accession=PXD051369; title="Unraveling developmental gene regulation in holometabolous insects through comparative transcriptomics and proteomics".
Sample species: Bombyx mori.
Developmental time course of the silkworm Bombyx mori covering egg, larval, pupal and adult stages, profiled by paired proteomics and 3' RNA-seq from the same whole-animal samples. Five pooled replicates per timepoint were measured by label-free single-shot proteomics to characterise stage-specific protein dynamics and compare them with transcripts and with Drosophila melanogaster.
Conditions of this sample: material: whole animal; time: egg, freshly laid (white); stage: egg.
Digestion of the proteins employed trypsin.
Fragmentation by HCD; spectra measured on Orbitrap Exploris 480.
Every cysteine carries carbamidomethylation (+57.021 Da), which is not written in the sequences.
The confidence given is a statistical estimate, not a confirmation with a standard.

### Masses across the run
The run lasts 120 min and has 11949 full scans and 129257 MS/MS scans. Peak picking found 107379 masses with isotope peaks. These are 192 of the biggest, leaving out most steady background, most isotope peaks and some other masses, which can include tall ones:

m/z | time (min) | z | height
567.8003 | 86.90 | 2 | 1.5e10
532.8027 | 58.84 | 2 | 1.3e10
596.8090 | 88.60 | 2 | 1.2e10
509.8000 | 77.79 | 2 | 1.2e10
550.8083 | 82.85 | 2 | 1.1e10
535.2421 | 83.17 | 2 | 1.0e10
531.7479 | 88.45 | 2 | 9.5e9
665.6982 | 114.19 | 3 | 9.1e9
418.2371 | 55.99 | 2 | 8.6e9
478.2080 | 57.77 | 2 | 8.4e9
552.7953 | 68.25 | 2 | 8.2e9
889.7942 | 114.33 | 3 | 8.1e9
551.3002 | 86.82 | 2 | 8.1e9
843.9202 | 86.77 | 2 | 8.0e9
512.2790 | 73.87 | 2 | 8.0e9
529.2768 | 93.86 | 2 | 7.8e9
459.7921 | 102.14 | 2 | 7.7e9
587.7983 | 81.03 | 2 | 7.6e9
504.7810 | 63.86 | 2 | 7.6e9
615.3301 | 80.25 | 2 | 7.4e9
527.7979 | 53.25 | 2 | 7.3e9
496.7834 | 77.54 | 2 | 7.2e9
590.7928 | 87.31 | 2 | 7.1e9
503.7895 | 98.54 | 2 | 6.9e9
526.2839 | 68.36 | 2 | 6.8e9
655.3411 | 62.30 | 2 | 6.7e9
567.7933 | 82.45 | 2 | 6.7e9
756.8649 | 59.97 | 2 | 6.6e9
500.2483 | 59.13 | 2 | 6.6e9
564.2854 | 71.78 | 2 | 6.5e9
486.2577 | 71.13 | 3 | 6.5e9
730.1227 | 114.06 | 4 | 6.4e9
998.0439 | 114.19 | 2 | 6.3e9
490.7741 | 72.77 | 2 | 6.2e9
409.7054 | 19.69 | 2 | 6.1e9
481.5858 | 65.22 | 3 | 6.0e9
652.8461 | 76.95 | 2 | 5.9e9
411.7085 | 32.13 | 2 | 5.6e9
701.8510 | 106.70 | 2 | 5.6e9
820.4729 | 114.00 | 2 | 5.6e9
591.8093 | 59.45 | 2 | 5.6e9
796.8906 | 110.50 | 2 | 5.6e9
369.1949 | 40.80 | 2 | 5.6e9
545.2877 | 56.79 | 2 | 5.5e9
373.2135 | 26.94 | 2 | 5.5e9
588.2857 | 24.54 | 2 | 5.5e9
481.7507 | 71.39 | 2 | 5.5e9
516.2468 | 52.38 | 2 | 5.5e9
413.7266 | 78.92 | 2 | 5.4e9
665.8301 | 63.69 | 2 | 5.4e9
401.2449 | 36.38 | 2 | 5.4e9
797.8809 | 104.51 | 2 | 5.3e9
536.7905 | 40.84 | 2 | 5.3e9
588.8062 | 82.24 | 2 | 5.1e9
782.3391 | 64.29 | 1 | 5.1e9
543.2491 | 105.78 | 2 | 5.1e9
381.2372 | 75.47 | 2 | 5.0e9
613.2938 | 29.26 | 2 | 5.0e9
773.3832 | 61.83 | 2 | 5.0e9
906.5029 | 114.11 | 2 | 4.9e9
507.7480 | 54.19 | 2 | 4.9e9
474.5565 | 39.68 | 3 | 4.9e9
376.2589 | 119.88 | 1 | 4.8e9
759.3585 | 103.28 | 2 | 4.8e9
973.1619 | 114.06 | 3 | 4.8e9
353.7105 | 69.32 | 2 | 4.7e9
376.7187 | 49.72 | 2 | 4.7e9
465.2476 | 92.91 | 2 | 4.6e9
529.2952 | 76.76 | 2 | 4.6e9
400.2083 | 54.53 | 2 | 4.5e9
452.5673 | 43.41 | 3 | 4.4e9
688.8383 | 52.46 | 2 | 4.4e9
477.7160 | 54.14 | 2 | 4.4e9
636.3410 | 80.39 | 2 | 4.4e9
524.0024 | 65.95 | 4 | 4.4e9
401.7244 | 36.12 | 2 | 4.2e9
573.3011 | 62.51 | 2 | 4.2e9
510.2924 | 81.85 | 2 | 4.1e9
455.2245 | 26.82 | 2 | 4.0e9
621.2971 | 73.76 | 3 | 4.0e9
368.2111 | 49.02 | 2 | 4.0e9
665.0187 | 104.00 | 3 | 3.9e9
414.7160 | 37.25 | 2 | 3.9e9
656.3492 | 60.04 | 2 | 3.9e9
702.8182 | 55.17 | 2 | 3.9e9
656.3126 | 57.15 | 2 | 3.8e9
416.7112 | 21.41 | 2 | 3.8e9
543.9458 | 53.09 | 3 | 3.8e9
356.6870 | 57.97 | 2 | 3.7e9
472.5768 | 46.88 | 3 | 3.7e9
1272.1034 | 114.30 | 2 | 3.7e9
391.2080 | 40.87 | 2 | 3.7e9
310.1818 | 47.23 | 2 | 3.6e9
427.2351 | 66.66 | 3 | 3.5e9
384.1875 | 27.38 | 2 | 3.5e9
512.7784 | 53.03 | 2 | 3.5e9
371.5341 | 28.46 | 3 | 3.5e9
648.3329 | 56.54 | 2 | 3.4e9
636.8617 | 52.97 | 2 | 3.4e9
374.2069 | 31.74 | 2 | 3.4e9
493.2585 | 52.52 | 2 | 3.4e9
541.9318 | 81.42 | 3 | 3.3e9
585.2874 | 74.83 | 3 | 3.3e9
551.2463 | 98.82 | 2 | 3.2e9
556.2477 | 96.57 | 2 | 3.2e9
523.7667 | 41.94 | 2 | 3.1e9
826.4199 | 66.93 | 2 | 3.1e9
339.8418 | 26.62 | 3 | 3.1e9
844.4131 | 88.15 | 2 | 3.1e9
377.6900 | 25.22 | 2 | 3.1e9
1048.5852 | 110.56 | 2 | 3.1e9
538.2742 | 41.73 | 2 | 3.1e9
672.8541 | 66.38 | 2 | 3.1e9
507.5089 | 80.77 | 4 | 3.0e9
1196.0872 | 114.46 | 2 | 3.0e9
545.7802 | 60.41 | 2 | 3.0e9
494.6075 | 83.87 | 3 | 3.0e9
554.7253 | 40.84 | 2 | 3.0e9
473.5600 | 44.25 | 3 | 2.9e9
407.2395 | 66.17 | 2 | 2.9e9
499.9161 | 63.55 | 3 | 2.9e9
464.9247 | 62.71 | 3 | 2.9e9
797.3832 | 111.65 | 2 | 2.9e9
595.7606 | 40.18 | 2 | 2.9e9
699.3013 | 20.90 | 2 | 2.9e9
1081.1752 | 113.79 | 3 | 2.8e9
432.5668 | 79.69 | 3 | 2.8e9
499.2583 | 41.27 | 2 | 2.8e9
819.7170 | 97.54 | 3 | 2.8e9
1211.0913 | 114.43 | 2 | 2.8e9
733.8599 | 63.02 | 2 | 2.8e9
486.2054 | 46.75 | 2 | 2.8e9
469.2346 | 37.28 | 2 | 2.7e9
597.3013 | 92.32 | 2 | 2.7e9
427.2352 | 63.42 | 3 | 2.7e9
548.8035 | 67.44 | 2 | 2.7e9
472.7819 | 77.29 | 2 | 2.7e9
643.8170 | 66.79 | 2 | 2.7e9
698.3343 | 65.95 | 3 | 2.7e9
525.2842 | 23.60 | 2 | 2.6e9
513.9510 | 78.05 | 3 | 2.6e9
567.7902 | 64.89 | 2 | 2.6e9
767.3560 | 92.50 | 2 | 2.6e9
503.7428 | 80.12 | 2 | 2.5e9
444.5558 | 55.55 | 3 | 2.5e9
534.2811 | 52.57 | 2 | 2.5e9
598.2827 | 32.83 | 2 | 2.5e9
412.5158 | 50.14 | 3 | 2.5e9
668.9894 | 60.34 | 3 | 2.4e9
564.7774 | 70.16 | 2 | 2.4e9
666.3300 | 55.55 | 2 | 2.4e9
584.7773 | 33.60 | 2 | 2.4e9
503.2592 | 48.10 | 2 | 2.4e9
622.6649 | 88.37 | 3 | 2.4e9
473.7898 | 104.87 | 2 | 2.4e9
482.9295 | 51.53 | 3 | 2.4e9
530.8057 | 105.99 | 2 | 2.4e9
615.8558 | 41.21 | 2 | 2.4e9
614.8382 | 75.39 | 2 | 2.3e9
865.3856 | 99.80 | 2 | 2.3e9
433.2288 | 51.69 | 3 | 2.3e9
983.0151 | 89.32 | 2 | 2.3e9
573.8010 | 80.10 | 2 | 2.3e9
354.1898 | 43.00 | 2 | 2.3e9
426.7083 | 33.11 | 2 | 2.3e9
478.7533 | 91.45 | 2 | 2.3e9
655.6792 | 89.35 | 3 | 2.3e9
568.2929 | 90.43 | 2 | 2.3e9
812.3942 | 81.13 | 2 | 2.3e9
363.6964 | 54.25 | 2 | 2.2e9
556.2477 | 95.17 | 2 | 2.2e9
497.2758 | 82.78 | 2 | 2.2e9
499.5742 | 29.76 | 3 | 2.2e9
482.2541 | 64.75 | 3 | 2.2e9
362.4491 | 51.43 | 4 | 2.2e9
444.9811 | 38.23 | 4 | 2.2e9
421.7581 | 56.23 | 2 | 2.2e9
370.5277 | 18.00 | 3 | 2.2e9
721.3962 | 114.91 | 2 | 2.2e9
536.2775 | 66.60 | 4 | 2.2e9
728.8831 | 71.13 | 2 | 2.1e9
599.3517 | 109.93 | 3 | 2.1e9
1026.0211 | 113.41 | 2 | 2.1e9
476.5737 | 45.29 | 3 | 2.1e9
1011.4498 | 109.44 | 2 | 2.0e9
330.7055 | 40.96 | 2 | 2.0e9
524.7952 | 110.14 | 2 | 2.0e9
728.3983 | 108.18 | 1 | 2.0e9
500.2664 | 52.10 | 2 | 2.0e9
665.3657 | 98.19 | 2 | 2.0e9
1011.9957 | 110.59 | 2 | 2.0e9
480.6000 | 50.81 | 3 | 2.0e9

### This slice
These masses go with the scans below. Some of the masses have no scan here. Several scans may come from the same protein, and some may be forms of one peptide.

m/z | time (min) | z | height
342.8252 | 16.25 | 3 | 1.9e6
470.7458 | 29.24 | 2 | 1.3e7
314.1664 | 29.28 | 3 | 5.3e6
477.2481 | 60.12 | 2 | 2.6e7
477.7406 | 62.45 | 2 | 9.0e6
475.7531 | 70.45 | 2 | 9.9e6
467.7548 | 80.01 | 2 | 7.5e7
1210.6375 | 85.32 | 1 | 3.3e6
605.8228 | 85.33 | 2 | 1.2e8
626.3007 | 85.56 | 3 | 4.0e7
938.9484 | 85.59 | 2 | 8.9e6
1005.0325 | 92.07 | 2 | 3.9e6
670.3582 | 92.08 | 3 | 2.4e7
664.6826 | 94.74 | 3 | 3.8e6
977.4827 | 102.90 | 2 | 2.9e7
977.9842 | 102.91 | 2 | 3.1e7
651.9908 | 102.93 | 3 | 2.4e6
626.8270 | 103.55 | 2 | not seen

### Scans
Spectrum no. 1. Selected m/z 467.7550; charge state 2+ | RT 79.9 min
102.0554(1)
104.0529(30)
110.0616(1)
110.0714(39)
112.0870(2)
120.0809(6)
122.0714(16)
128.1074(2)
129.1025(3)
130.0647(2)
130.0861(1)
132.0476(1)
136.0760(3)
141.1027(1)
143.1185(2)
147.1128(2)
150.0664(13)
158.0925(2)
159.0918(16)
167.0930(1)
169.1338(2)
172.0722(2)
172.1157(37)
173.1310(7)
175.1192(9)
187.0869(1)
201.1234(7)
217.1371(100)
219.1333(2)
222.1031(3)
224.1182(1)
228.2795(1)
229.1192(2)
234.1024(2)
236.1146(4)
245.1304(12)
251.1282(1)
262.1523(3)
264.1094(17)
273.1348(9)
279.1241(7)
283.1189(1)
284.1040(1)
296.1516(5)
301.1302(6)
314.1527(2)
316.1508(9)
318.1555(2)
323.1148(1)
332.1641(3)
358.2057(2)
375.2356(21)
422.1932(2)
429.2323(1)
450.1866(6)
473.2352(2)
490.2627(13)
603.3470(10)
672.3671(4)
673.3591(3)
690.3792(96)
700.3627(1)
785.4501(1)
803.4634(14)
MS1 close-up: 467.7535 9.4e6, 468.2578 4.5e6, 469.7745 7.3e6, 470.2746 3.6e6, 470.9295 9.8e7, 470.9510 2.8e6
Top candidate: MISLDLSR [0.99]
Protein: Uncharacterized protein (A0A8R1WG48)
Identified fragments:
104.0529 immonium M
112.0870 immonium R-NH3
158.0925 y_1-NH3
175.1192 y_1
201.1234 int. IS
217.1371 a_2
229.1192 int. LD
245.1304 b_2
262.1523 y_2
314.1527 b_3-H2O
316.1508 int. SLD
332.1641 b_3
358.2057 y_3-NH3
375.2356 y_3
429.2323 int. ISLD
473.2352 y_4-NH3
490.2627 y_4
603.3470 y_5
672.3671 y_6-H2O
673.3591 b_6
690.3792 y_6
785.4501 y_7-H2O
803.4634 y_7

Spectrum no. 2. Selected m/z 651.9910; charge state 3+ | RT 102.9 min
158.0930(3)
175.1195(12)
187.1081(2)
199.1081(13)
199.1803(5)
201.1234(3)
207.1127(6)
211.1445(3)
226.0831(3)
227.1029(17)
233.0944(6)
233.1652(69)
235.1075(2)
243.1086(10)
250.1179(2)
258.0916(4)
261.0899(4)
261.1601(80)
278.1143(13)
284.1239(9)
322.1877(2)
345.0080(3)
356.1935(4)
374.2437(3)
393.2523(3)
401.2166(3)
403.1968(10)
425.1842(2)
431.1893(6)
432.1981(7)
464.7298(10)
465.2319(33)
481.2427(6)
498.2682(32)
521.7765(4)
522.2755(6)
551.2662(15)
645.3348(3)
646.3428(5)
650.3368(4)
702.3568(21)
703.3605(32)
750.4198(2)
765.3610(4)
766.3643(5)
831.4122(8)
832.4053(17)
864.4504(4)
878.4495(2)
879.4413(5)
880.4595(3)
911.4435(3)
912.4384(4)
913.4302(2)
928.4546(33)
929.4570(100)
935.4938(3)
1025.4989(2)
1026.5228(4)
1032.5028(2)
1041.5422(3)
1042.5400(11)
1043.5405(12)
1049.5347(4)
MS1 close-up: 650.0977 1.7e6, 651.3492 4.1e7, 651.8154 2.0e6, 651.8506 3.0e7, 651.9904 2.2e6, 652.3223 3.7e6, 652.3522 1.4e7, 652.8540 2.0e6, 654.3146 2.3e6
Top candidate: NQITDFSVNADDLQFVK [0.90]
Protein: Uncharacterized protein (A0A8R1WG48)
Identified fragments:
226.0831 b_2-NH3
243.1086 b_2
261.1601 y_4++
356.1935 b_3
393.2523 y_3
864.4504 y_7
935.4938 y_8
1032.5028 y_9-NH3
1049.5347 y_9
Likely co-fragmented peptide: YNFLDVPCFK (2+, m/z 651.81): b_2 278.1143, b_3 425.1842, y_4 551.2662, y_5 650.3368, y_6 765.3610, y_7 878.4495

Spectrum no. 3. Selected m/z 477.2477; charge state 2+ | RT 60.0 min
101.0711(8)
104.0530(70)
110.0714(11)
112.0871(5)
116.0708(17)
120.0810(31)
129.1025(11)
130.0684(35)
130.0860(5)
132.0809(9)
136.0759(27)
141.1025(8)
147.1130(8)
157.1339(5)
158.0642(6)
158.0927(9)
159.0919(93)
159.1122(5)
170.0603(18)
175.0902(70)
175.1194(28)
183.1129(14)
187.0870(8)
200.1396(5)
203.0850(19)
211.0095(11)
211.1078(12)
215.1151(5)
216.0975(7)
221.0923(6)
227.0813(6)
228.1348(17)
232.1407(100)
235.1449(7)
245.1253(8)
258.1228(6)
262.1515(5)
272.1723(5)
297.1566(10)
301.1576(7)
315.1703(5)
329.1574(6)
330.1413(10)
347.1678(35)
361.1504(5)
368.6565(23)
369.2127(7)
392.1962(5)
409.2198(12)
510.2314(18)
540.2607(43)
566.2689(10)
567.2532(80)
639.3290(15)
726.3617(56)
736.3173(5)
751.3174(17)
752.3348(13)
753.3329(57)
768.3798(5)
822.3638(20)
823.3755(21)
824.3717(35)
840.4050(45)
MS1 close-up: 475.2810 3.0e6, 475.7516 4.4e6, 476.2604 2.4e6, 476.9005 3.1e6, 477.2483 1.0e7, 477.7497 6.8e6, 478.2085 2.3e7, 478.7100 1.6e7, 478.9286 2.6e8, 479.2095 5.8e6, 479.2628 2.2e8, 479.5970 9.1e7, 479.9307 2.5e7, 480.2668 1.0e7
Top candidate: INSVMFSR [0.99]
Protein: Uncharacterized protein (A0A8R1WG48)
Identified fragments:
104.0530 immonium M
112.0871 immonium R-NH3
120.0810 immonium F
158.0927 y_1-NH3
175.1194 y_1
200.1396 a_2
211.1078 b_2-NH3
228.1348 b_2
245.1253 y_2-NH3
262.1515 y_2
297.1566 b_3-H2O
315.1703 b_3
392.1962 y_3-NH3
409.2198 y_3
540.2607 y_4
639.3290 y_5
726.3617 y_6
823.3755 y_7-NH3
840.4050 y_7

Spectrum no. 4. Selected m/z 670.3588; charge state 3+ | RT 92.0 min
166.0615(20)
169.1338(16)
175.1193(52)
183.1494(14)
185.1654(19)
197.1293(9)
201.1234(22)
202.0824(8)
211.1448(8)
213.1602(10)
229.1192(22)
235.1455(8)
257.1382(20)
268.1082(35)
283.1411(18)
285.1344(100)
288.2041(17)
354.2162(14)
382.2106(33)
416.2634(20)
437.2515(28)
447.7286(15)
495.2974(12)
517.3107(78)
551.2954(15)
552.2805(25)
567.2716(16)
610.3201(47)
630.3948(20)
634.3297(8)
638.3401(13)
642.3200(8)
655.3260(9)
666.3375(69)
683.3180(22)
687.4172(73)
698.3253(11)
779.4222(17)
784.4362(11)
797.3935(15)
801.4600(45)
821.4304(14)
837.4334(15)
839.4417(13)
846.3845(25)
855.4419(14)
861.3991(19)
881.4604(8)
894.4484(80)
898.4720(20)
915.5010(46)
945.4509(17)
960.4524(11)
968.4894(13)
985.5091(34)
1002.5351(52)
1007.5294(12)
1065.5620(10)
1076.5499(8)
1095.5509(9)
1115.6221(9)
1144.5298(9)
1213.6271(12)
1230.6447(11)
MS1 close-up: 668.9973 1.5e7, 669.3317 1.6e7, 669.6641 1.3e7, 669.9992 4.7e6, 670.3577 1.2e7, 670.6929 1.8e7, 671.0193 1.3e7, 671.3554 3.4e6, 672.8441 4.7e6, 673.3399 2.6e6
Top candidate: FHPAGGVLDLSNNGLTQLR [0.99]
Protein: Uncharacterized protein (A0A8R1WG48)
Identified fragments:
175.1193 y_1
201.1234 int. LS
202.0824 int. SN
229.1192 int. LD
257.1382 a_2
283.1411 int. PAGG
285.1344 b_2
288.2041 y_2
382.2106 int. PAGGV
416.2634 y_3
447.7286 b_9++
495.2974 int. PAGGVL
517.3107 y_4
567.2716 b_6
630.3948 y_5
638.3401 a_7
666.3375 b_7
687.4172 y_6
779.4222 b_8
784.4362 y_7-NH3
801.4600 y_7
894.4484 b_9
898.4720 y_8-NH3
915.5010 y_8
985.5091 y_9-NH3
1002.5351 y_9
1007.5294 b_10
1076.5499 b_11-H2O
1115.6221 y_10
1213.6271 y_11-NH3
1230.6447 y_11
Likely co-fragmented peptide: IVSMHALSPIVYM[Oxidation]NYVR (3+, m/z 670.35): b_2 213.1602, y_3 437.2515, y_4 551.2954, b_8 839.4417, y_6 861.3991

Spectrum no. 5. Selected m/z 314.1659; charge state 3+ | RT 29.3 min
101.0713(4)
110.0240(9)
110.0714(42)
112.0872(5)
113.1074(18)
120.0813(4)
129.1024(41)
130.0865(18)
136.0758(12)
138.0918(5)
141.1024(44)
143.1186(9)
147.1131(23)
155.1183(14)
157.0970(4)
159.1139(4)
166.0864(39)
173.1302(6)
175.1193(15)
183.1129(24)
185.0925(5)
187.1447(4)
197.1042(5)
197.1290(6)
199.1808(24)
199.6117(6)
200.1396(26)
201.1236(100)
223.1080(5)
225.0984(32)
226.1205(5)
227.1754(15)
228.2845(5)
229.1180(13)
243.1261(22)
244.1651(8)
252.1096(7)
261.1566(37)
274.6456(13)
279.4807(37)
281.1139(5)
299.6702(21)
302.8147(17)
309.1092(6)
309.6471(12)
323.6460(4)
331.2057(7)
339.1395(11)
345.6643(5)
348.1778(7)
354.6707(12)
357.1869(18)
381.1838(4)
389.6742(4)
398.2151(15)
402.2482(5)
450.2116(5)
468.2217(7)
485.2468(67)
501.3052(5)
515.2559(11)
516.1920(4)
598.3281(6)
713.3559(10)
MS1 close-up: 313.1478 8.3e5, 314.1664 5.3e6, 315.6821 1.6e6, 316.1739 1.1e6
Top candidate: NLDLSHNK [0.99]
Protein: Uncharacterized protein (A0A8R1WG48)
Identified fragments:
110.0714 immonium H
129.1024 y_1-H2O
130.0865 y_1-NH3
147.1131 y_1
199.6117 y_3++
200.1396 a_2
243.1261 y_4++
261.1566 y_2
299.6702 y_5++
339.1395 int. SHN
348.1778 y_6-H2O++
357.1869 y_6++
381.1838 y_3-NH3
398.2151 y_3
468.2217 y_4-NH3
485.2468 y_4
598.3281 y_5
713.3559 y_6

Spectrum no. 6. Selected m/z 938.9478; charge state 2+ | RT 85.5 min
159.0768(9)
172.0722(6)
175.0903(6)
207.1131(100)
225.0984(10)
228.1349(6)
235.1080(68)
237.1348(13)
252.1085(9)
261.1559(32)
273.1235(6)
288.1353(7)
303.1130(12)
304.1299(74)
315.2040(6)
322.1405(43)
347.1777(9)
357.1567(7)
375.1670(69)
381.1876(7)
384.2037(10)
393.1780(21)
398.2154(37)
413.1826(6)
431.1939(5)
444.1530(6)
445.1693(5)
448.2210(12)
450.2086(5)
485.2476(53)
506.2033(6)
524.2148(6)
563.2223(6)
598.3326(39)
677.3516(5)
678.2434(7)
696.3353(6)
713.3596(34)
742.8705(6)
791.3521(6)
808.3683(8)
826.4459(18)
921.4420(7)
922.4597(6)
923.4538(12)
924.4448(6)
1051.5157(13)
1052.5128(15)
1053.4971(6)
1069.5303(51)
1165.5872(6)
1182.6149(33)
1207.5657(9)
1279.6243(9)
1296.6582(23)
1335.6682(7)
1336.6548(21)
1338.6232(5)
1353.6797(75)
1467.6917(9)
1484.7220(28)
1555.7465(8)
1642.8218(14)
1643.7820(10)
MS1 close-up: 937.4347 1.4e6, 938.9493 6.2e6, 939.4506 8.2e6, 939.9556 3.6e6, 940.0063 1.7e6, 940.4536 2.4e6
Compared with scan 5, the neutral mass is about 936.41 Da heavier. Recurring here: scan 5's y_2, y_3, y_4, y_5 and y_6.
Top candidate: SFSAMGNLENLDLSHNK [0.99]
Protein: Uncharacterized protein (A0A8R1WG48)
Identified fragments:
159.0768 int. SA
172.0722 int. GN
207.1131 a_2
225.0984 int. SH
228.1349 int. NL
235.1080 b_2
252.1085 int. HN
261.1559 y_2
303.1130 int. MGN
304.1299 b_3-H2O
322.1405 b_3
375.1670 b_4-H2O
381.1876 y_3-NH3
393.1780 b_4
398.2154 y_3
485.2476 y_4
506.2033 b_5-H2O
524.2148 b_5
598.3326 y_5
696.3353 y_6-NH3
713.3596 y_6
742.8705 y_13++
808.3683 b_8
826.4459 y_7
923.4538 y_8-NH3
1051.5157 y_9-H2O
1052.5128 y_9-NH3
1069.5303 y_9
1165.5872 y_10-NH3
1182.6149 y_10
1279.6243 y_11-NH3
1296.6582 y_11
1335.6682 y_12-H2O
1336.6548 y_12-NH3
1353.6797 y_12
1467.6917 y_13-NH3
1484.7220 y_13
1555.7465 y_14

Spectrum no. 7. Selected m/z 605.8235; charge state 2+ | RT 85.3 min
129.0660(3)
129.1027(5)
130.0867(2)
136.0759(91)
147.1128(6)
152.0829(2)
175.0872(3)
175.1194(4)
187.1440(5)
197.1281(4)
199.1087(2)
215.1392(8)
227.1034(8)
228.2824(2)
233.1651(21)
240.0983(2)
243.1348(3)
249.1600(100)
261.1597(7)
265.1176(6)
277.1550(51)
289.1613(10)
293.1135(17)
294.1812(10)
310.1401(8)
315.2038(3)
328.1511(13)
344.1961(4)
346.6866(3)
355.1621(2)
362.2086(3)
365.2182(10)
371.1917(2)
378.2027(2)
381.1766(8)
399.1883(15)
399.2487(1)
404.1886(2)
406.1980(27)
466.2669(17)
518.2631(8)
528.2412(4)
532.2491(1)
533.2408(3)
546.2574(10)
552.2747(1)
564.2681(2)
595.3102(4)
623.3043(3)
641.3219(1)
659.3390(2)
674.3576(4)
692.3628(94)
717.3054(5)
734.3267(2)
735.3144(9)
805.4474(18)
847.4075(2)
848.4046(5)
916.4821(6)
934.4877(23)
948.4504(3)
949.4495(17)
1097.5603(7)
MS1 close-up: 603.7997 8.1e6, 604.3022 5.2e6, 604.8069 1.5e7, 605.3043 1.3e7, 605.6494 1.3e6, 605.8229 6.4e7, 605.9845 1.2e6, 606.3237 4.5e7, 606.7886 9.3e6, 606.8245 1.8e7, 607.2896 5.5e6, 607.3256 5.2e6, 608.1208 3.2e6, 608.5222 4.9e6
Top candidate: LYEIPETAFK [0.99]
Protein: Uncharacterized protein (A0A8R1WG48)
Identified fragments:
129.1027 y_1-H2O
130.0867 y_1-NH3
136.0759 immonium Y
147.1128 y_1
199.1087 int. PE-CO
215.1392 int. EI-CO
227.1034 int. PE
243.1348 int. EI
249.1600 a_2
265.1176 int. YE-CO
277.1550 b_2
293.1135 int. YE
294.1812 y_2
310.1401 int. PET-H2O
328.1511 int. PET
346.6866 y_6++
365.2182 y_3
378.2027 a_3
399.1883 int. PETA
406.1980 b_3
466.2669 y_4
546.2574 int. PETAF
595.3102 y_5
674.3576 y_6-H2O
692.3628 y_6
805.4474 y_7
916.4821 y_8-H2O
934.4877 y_8
1097.5603 y_9

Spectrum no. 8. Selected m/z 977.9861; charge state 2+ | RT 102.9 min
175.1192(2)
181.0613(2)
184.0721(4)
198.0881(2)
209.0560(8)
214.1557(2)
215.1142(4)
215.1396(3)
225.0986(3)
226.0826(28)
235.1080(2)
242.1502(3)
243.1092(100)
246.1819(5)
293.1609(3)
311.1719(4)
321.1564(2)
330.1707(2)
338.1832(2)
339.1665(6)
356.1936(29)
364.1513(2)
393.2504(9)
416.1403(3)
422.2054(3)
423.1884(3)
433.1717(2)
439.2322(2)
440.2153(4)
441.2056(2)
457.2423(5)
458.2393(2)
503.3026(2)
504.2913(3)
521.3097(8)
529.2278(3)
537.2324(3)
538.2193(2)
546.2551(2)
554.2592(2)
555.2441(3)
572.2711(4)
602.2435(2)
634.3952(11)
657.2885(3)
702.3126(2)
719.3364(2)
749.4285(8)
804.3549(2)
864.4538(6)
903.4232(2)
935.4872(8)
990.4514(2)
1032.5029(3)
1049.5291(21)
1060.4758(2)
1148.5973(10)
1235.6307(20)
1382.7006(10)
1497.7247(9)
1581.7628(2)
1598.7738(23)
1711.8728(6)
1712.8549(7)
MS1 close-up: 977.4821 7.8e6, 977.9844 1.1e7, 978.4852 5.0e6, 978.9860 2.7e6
Top candidate: NQITDFSVNADDLQFVK via the M+1 peak [0.99]
Protein: Uncharacterized protein (A0A8R1WG48)
Identified fragments:
214.1557 int. QI-CO
215.1142 a_2
215.1396 int. IT
225.0986 b_2-H2O
226.0826 b_2-NH3
235.1080 int. FS
242.1502 int. QI
243.1092 b_2
246.1819 y_2
338.1832 b_3-H2O
339.1665 b_3-NH3
356.1936 b_3
364.1513 int. TDF
393.2504 y_3
416.1403 int. NADD
439.2322 b_4-H2O
440.2153 b_4-NH3
457.2423 b_4
503.3026 y_4-H2O
521.3097 y_4
554.2592 b_5-H2O
555.2441 b_5-NH3
572.2711 b_5
634.3952 y_5
702.3126 b_6-NH3
719.3364 b_6
749.4285 y_6
864.4538 y_7
935.4872 y_8
1032.5029 y_9-NH3
1049.5291 y_9
1148.5973 y_10
1235.6307 y_11
1382.7006 y_12
1497.7247 y_13
1598.7738 y_14
1711.8728 y_15

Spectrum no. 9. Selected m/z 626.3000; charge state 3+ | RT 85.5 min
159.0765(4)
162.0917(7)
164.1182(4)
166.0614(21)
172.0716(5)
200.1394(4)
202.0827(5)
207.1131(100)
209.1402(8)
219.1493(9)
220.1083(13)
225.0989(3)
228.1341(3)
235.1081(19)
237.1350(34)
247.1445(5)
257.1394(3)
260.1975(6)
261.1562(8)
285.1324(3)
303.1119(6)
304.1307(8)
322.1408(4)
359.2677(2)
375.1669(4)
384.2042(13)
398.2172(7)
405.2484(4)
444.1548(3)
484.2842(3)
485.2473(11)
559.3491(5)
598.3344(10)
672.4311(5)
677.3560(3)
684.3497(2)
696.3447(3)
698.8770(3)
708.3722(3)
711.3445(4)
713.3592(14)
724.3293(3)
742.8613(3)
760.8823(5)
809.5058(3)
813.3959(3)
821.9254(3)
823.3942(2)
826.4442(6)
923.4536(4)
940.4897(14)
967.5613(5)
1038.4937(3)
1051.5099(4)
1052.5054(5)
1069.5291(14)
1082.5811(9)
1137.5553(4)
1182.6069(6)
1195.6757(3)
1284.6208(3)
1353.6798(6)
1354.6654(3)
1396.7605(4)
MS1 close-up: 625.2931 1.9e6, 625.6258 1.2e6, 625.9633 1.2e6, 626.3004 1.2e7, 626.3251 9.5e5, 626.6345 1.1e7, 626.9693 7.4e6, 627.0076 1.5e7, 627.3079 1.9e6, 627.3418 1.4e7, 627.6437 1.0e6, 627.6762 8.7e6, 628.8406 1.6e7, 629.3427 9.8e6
The same neutral mass as scan 6, in a different charge state and at about the same time. Shared peaks include scan 6's y_4, y_5, y_6, y_7, y_9, y_10, y_12 and y_13++.
Top candidate: SFSAMGNLENLDLSHNK [0.99]
Protein: Uncharacterized protein (A0A8R1WG48)
Identified fragments:
159.0765 int. SA
172.0716 int. GN
200.1394 int. NL-CO
207.1131 a_2
225.0989 int. SH
228.1341 int. NL
235.1081 b_2
261.1562 y_2
303.1119 int. MGN
304.1307 b_3-H2O
322.1408 b_3
375.1669 b_4-H2O
398.2172 y_3
485.2473 y_4
598.3344 y_5
713.3592 y_6
742.8613 y_13++
826.4442 y_7
923.4536 y_8-NH3
940.4897 y_8
1051.5099 y_9-H2O
1052.5054 y_9-NH3
1069.5291 y_9
1182.6069 y_10
1353.6798 y_12

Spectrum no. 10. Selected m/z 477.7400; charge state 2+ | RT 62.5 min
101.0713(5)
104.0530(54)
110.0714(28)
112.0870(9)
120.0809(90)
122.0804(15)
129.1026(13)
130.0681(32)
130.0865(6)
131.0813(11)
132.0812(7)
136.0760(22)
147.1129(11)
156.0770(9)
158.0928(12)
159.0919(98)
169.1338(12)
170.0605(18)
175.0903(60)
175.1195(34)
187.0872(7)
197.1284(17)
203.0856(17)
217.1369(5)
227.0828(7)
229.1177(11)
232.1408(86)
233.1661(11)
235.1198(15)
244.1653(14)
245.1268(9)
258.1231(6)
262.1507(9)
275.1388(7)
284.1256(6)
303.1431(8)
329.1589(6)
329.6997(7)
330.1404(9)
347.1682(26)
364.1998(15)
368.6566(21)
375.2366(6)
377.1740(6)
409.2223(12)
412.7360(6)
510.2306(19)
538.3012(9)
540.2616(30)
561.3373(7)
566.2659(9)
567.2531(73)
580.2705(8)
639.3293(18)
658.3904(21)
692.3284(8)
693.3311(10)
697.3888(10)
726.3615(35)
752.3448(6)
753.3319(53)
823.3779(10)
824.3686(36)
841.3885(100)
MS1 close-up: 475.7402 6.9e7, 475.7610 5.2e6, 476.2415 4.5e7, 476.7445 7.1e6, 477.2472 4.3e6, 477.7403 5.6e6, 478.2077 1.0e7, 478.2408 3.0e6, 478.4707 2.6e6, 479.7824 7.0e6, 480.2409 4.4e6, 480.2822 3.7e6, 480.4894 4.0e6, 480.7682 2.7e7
Relative to scan 3, this peptide measures about 0.98 Da heavier. The peaks in common include that scan's y_1, y_2, y_3, y_4, y_5 and y_6. Moved by the same mass: scan 3's b_2 to 229.1177, y_7 to 841.3885.
Top candidate: IN[Deamidated]SVMFSR [0.99]
Protein: Uncharacterized protein (A0A8R1WG48)
Identified fragments:
104.0530 immonium M
112.0870 immonium R-NH3
120.0809 immonium F
158.0928 y_1-NH3
175.1195 y_1
229.1177 b_2
245.1268 y_2-NH3
262.1507 y_2
409.2223 y_3
540.2616 y_4
639.3293 y_5
693.3311 b_6
726.3615 y_6
823.3779 y_7-H2O
824.3686 y_7-NH3
841.3885 y_7

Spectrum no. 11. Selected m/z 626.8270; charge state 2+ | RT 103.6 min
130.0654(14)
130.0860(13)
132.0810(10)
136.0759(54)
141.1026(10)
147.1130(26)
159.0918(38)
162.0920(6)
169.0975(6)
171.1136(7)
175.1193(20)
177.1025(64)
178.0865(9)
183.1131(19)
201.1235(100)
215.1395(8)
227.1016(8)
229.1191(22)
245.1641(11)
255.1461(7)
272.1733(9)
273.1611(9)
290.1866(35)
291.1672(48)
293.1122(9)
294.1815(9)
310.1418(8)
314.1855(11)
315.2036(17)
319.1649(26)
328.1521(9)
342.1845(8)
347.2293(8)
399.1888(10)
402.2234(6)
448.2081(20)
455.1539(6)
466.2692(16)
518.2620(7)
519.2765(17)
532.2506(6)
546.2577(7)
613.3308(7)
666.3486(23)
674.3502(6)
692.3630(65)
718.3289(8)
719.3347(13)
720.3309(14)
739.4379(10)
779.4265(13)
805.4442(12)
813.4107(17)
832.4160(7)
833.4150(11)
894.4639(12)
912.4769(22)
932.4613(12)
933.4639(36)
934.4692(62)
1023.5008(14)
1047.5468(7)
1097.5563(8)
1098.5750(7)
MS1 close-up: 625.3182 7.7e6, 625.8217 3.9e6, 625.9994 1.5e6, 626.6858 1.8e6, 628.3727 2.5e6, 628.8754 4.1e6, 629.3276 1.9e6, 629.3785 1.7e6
Relative to scan 7, this peptide measures about 42.01 Da heavier. Shared peaks include that scan's y_1, y_2, y_4, y_6, y_7 and y_9. Moved by the same mass: scan 7's b_2 to 319.1649, b_3 to 448.2081.
Top candidate: [Acetyl]-LYEIPETAFK [0.90]
Protein: Uncharacterized protein (A0A8R1WG48)
Identified fragments:
130.0860 y_1-NH3
136.0759 immonium Y
147.1130 y_1
291.1672 a_2
294.1815 y_2
310.1418 int. PET-H2O
319.1649 b_2
328.1521 int. PET
399.1888 int. PETA
448.2081 b_3
466.2692 y_4
546.2577 int. PETAF
674.3502 y_6-H2O
692.3630 y_6
805.4442 y_7
1097.5563 y_9

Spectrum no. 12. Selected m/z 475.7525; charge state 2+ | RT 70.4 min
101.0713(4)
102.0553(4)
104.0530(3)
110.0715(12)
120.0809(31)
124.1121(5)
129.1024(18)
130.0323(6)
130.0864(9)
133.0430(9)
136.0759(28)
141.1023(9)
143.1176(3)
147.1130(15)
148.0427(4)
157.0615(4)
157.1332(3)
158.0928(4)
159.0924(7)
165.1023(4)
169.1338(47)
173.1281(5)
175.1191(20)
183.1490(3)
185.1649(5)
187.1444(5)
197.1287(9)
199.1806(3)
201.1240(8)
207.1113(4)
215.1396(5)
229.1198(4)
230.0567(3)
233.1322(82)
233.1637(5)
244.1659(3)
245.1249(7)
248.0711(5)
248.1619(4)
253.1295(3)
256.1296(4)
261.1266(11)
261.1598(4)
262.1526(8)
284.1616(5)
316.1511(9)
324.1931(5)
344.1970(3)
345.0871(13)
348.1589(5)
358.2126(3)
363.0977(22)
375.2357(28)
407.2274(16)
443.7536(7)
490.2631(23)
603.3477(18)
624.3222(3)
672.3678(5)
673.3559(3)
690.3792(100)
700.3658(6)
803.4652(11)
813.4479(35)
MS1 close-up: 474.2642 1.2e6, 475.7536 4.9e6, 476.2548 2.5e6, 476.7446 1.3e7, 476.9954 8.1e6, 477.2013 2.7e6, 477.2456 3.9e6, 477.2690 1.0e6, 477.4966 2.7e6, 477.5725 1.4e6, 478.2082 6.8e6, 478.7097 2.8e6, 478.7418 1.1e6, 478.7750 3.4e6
Against scan 1, the neutral mass is about 16.00 Da heavier. The peaks in common include scan 1's y_1, y_2, y_3, y_4, y_5, y_6 and y_7. Moved by the same mass: that scan's b_2 to 261.1266, b_3 to 348.1589.
Top candidate: M[Oxidation]ISLDLSR [0.99]
Protein: Uncharacterized protein (A0A8R1WG48)
Identified fragments:
104.0530 immonium M
158.0928 y_1-NH3
173.1281 int. IS-CO
175.1191 y_1
197.1287 b_2-CH4SO
201.1240 int. IS
229.1198 int. LD
233.1322 a_2
245.1249 y_2-NH3
261.1266 b_2
262.1526 y_2
284.1616 b_3-CH4SO
316.1511 int. SLD
348.1589 b_3
358.2126 y_3-NH3
375.2357 y_3
443.7536 p-CH4SO++
490.2631 y_4
603.3477 y_5
672.3678 y_6-H2O
673.3559 y_6-NH3
690.3792 y_6
803.4652 y_7

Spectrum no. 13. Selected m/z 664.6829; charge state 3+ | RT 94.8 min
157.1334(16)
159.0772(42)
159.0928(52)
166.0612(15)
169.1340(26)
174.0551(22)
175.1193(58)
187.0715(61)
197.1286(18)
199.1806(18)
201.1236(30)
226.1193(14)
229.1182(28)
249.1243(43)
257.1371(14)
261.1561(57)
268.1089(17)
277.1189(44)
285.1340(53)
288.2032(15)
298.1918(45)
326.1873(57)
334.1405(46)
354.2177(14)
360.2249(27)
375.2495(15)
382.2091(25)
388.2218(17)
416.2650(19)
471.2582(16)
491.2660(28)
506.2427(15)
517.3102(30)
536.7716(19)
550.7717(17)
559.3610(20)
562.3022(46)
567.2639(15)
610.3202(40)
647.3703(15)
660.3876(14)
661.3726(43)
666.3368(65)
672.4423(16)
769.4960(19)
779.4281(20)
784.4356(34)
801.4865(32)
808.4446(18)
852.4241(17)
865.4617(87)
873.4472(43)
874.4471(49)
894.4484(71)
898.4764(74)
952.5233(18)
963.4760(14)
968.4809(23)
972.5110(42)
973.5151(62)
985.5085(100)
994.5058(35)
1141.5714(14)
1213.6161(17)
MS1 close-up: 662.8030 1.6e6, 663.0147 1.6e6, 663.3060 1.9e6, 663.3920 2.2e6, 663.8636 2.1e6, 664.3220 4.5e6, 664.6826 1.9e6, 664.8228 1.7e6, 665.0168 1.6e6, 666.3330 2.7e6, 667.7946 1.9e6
Compared with scan 4, this peptide measures about 17.03 Da lighter. Shared peaks include that scan's b_6, b_7, b_8, b_9, y_1, y_2, y_3 and y_4. Moved by the same mass: scan 4's y_7 to 784.4356, y_8 to 898.4764, y_9 to 985.5085, y_11 to 1213.6161.
Top candidate: FHPAGGVLDLSNN[Ammonia-loss]GLTQLR [0.55]; FHPAGGVLDLSN[Ammonia-loss]NGLTQLR [0.15]; something unlisted [0.30]
The doubt is over which residue is modified.
Protein: Uncharacterized protein (A0A8R1WG48), if the peptide is right
Identified fragments (first sequence):
175.1193 y_1
226.1193 int. PAG
257.1371 a_2
285.1340 b_2
288.2032 y_2
382.2091 int. PAGGV
416.2650 y_3
517.3102 y_4
567.2639 b_6
666.3368 b_7
779.4281 b_8
784.4356 y_7
894.4484 b_9
898.4764 y_8
968.4809 y_9-NH3
985.5085 y_9
1213.6161 y_11

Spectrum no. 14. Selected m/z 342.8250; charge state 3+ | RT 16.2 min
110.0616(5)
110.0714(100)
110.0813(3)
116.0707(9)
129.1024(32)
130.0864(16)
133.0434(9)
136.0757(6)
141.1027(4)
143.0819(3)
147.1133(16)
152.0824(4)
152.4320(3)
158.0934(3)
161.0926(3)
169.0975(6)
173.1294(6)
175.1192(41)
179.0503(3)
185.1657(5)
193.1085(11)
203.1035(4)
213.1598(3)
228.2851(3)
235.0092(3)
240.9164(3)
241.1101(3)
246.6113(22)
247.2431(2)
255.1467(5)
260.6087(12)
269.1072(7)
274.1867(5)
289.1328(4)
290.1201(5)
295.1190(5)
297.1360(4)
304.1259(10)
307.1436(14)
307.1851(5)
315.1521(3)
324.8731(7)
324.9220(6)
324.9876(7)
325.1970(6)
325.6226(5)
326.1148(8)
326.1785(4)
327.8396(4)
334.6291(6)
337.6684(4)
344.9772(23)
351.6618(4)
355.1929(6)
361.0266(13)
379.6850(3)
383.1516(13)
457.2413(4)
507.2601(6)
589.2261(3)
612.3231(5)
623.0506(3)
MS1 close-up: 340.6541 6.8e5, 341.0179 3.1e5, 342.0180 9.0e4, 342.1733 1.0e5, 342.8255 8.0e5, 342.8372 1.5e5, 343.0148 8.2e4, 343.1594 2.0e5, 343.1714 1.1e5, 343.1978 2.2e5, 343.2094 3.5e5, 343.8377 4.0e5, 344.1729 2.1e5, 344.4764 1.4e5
Top candidate: HMGGHSICK [0.99]
Protein: Uncharacterized protein (A0A8R1WG48)
Identified fragments:
110.0714 immonium H
129.1024 y_1-H2O
130.0864 y_1-NH3
133.0434 immonium C(cam)
147.1133 y_1
241.1101 a_2
260.6087 b_5++
269.1072 b_2
289.1328 y_2-H2O
290.1201 y_2-NH3
295.1190 b_6-H2O++
304.1259 b_6++
307.1436 y_2
351.6618 b_7-H2O++
379.6850 y_7++
383.1516 b_4
507.2601 y_4
589.2261 b_6-H2O

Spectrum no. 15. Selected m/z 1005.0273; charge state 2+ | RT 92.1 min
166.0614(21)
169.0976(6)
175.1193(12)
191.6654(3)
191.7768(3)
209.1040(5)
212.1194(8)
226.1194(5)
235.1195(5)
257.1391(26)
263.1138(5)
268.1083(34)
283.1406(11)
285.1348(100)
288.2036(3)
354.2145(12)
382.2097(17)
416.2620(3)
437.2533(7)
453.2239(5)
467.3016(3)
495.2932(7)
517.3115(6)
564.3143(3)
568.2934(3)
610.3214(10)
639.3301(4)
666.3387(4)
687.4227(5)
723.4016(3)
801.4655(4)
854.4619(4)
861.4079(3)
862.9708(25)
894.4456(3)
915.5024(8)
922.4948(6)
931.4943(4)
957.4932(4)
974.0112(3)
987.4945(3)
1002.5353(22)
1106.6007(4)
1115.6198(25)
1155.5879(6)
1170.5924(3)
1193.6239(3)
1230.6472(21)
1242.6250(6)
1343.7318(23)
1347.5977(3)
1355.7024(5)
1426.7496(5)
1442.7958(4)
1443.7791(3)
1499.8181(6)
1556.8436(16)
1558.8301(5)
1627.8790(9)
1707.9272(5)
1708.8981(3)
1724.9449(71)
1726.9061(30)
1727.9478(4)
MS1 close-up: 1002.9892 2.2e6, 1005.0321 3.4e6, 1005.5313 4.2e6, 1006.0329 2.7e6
The same neutral mass as scan 4, at another charge and at about the same time. The peaks in common include that scan's y_3, y_4, y_6, y_7, y_8, y_9, y_10 and y_11.
Top candidate: FHPAGGVLDLSNNGLTQLR [0.90]
Protein: Uncharacterized protein (A0A8R1WG48)
Identified fragments:
169.0976 int. PA
175.1193 y_1
226.1194 int. PAG
235.1195 int. HP
257.1391 a_2
283.1406 int. PAGG
285.1348 b_2
288.2036 y_2
382.2097 int. PAGGV
416.2620 y_3
453.2239 b_4
495.2932 int. PAGGVL
517.3115 y_4
666.3387 b_7
687.4227 y_6
801.4655 y_7
854.4619 y_17-NH3++
862.9708 y_17++
894.4456 b_9
915.5024 y_8
922.4948 y_18-H2O++
931.4943 y_18++
1002.5353 y_9
1115.6198 y_10
1230.6472 y_11
1343.7318 y_12
1442.7958 y_13
1499.8181 y_14
1556.8436 y_15
1627.8790 y_16
1724.9449 y_17

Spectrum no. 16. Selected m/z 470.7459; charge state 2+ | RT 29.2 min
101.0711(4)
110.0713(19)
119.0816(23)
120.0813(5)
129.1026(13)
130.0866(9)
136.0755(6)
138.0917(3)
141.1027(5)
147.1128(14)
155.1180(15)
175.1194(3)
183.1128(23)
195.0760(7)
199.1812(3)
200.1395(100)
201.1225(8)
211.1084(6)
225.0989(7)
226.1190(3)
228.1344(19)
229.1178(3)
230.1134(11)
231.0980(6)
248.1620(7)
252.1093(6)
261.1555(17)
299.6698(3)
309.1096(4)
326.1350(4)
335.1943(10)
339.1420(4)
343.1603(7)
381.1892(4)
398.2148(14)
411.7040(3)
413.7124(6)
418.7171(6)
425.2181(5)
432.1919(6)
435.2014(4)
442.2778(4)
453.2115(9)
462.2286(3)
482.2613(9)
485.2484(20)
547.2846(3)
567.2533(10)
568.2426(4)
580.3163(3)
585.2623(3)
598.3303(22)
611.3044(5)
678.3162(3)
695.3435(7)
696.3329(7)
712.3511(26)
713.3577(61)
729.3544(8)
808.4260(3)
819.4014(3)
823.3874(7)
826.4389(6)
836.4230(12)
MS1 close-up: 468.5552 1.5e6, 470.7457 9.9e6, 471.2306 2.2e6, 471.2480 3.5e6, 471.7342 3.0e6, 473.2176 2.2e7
Same neutral mass as scan 5, in a different charge state and at about the same time. The peaks in common include that scan's y_1, y_2, y_3, y_4, y_5, y_5++ and y_6.
Top candidate: NLDLSHNK [0.99]
Protein: Uncharacterized protein (A0A8R1WG48)
Identified fragments:
110.0713 immonium H
129.1026 y_1-H2O
130.0866 y_1-NH3
147.1128 y_1
183.1128 int. LS-H2O
200.1395 a_2
201.1225 int. LS
211.1084 b_2-NH3
225.0989 int. SH
228.1344 b_2
229.1178 int. LD
252.1093 int. HN
261.1555 y_2
299.6698 y_5++
326.1350 b_3-NH3
339.1420 int. SHN
343.1603 b_3
381.1892 y_3-NH3
398.2148 y_3
453.2115 int. DLSH
462.2286 p-NH3++
485.2484 y_4
580.3163 y_5-H2O
598.3303 y_5
695.3435 y_6-H2O
696.3329 y_6-NH3
713.3577 y_6
808.4260 y_7-H2O
826.4389 y_7
Likely co-fragmented peptide: TQTEFSTK (2+, m/z 471.23): b_2 230.1134, y_2 248.1620, y_3 335.1943, y_4 482.2613, y_5 611.3044, y_6 712.3511

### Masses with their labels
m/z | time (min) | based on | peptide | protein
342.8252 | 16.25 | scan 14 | HMGGHSICK | Uncharacterized protein (A0A8R1WG48)
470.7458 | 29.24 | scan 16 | NLDLSHNK | Uncharacterized protein (A0A8R1WG48)
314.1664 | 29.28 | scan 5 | NLDLSHNK | Uncharacterized protein (A0A8R1WG48)
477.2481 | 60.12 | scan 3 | INSVMFSR | Uncharacterized protein (A0A8R1WG48)
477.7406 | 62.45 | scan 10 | IN[Deamidated]SVMFSR | Uncharacterized protein (A0A8R1WG48)
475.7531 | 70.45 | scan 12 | M[Oxidation]ISLDLSR | Uncharacterized protein (A0A8R1WG48)
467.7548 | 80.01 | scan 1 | MISLDLSR | Uncharacterized protein (A0A8R1WG48)
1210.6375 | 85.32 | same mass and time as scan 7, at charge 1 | LYEIPETAFK | Uncharacterized protein (A0A8R1WG48)
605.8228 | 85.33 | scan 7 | LYEIPETAFK | Uncharacterized protein (A0A8R1WG48)
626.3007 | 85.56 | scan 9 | SFSAMGNLENLDLSHNK | Uncharacterized protein (A0A8R1WG48)
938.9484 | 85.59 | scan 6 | SFSAMGNLENLDLSHNK | Uncharacterized protein (A0A8R1WG48)
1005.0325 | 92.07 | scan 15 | FHPAGGVLDLSNNGLTQLR | Uncharacterized protein (A0A8R1WG48)
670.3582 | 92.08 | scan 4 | FHPAGGVLDLSNNGLTQLR | Uncharacterized protein (A0A8R1WG48)
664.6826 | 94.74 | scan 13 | FHPAGGVLDLSNN[Ammonia-loss]GLTQLR (uncertain) | Uncharacterized protein (A0A8R1WG48), if the peptide is right
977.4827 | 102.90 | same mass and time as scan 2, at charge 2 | NQITDFSVNADDLQFVK | Uncharacterized protein (A0A8R1WG48)
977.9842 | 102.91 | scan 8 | NQITDFSVNADDLQFVK via the M+1 peak | Uncharacterized protein (A0A8R1WG48)
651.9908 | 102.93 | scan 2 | NQITDFSVNADDLQFVK | Uncharacterized protein (A0A8R1WG48)
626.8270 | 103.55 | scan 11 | [Acetyl]-LYEIPETAFK | Uncharacterized protein (A0A8R1WG48)

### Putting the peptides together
- Scans 1, 2, 3, 4, 5, 6, 7, 8, 9, 10, 11, 12, 14, 15 and 16: 8 peptides of Uncharacterized protein (A0A8R1WG48). These scans cover residues 282-289, 293-301, 359-383, 399-425 and 451-469 of its 726 residues. Scan 13 may belong here too.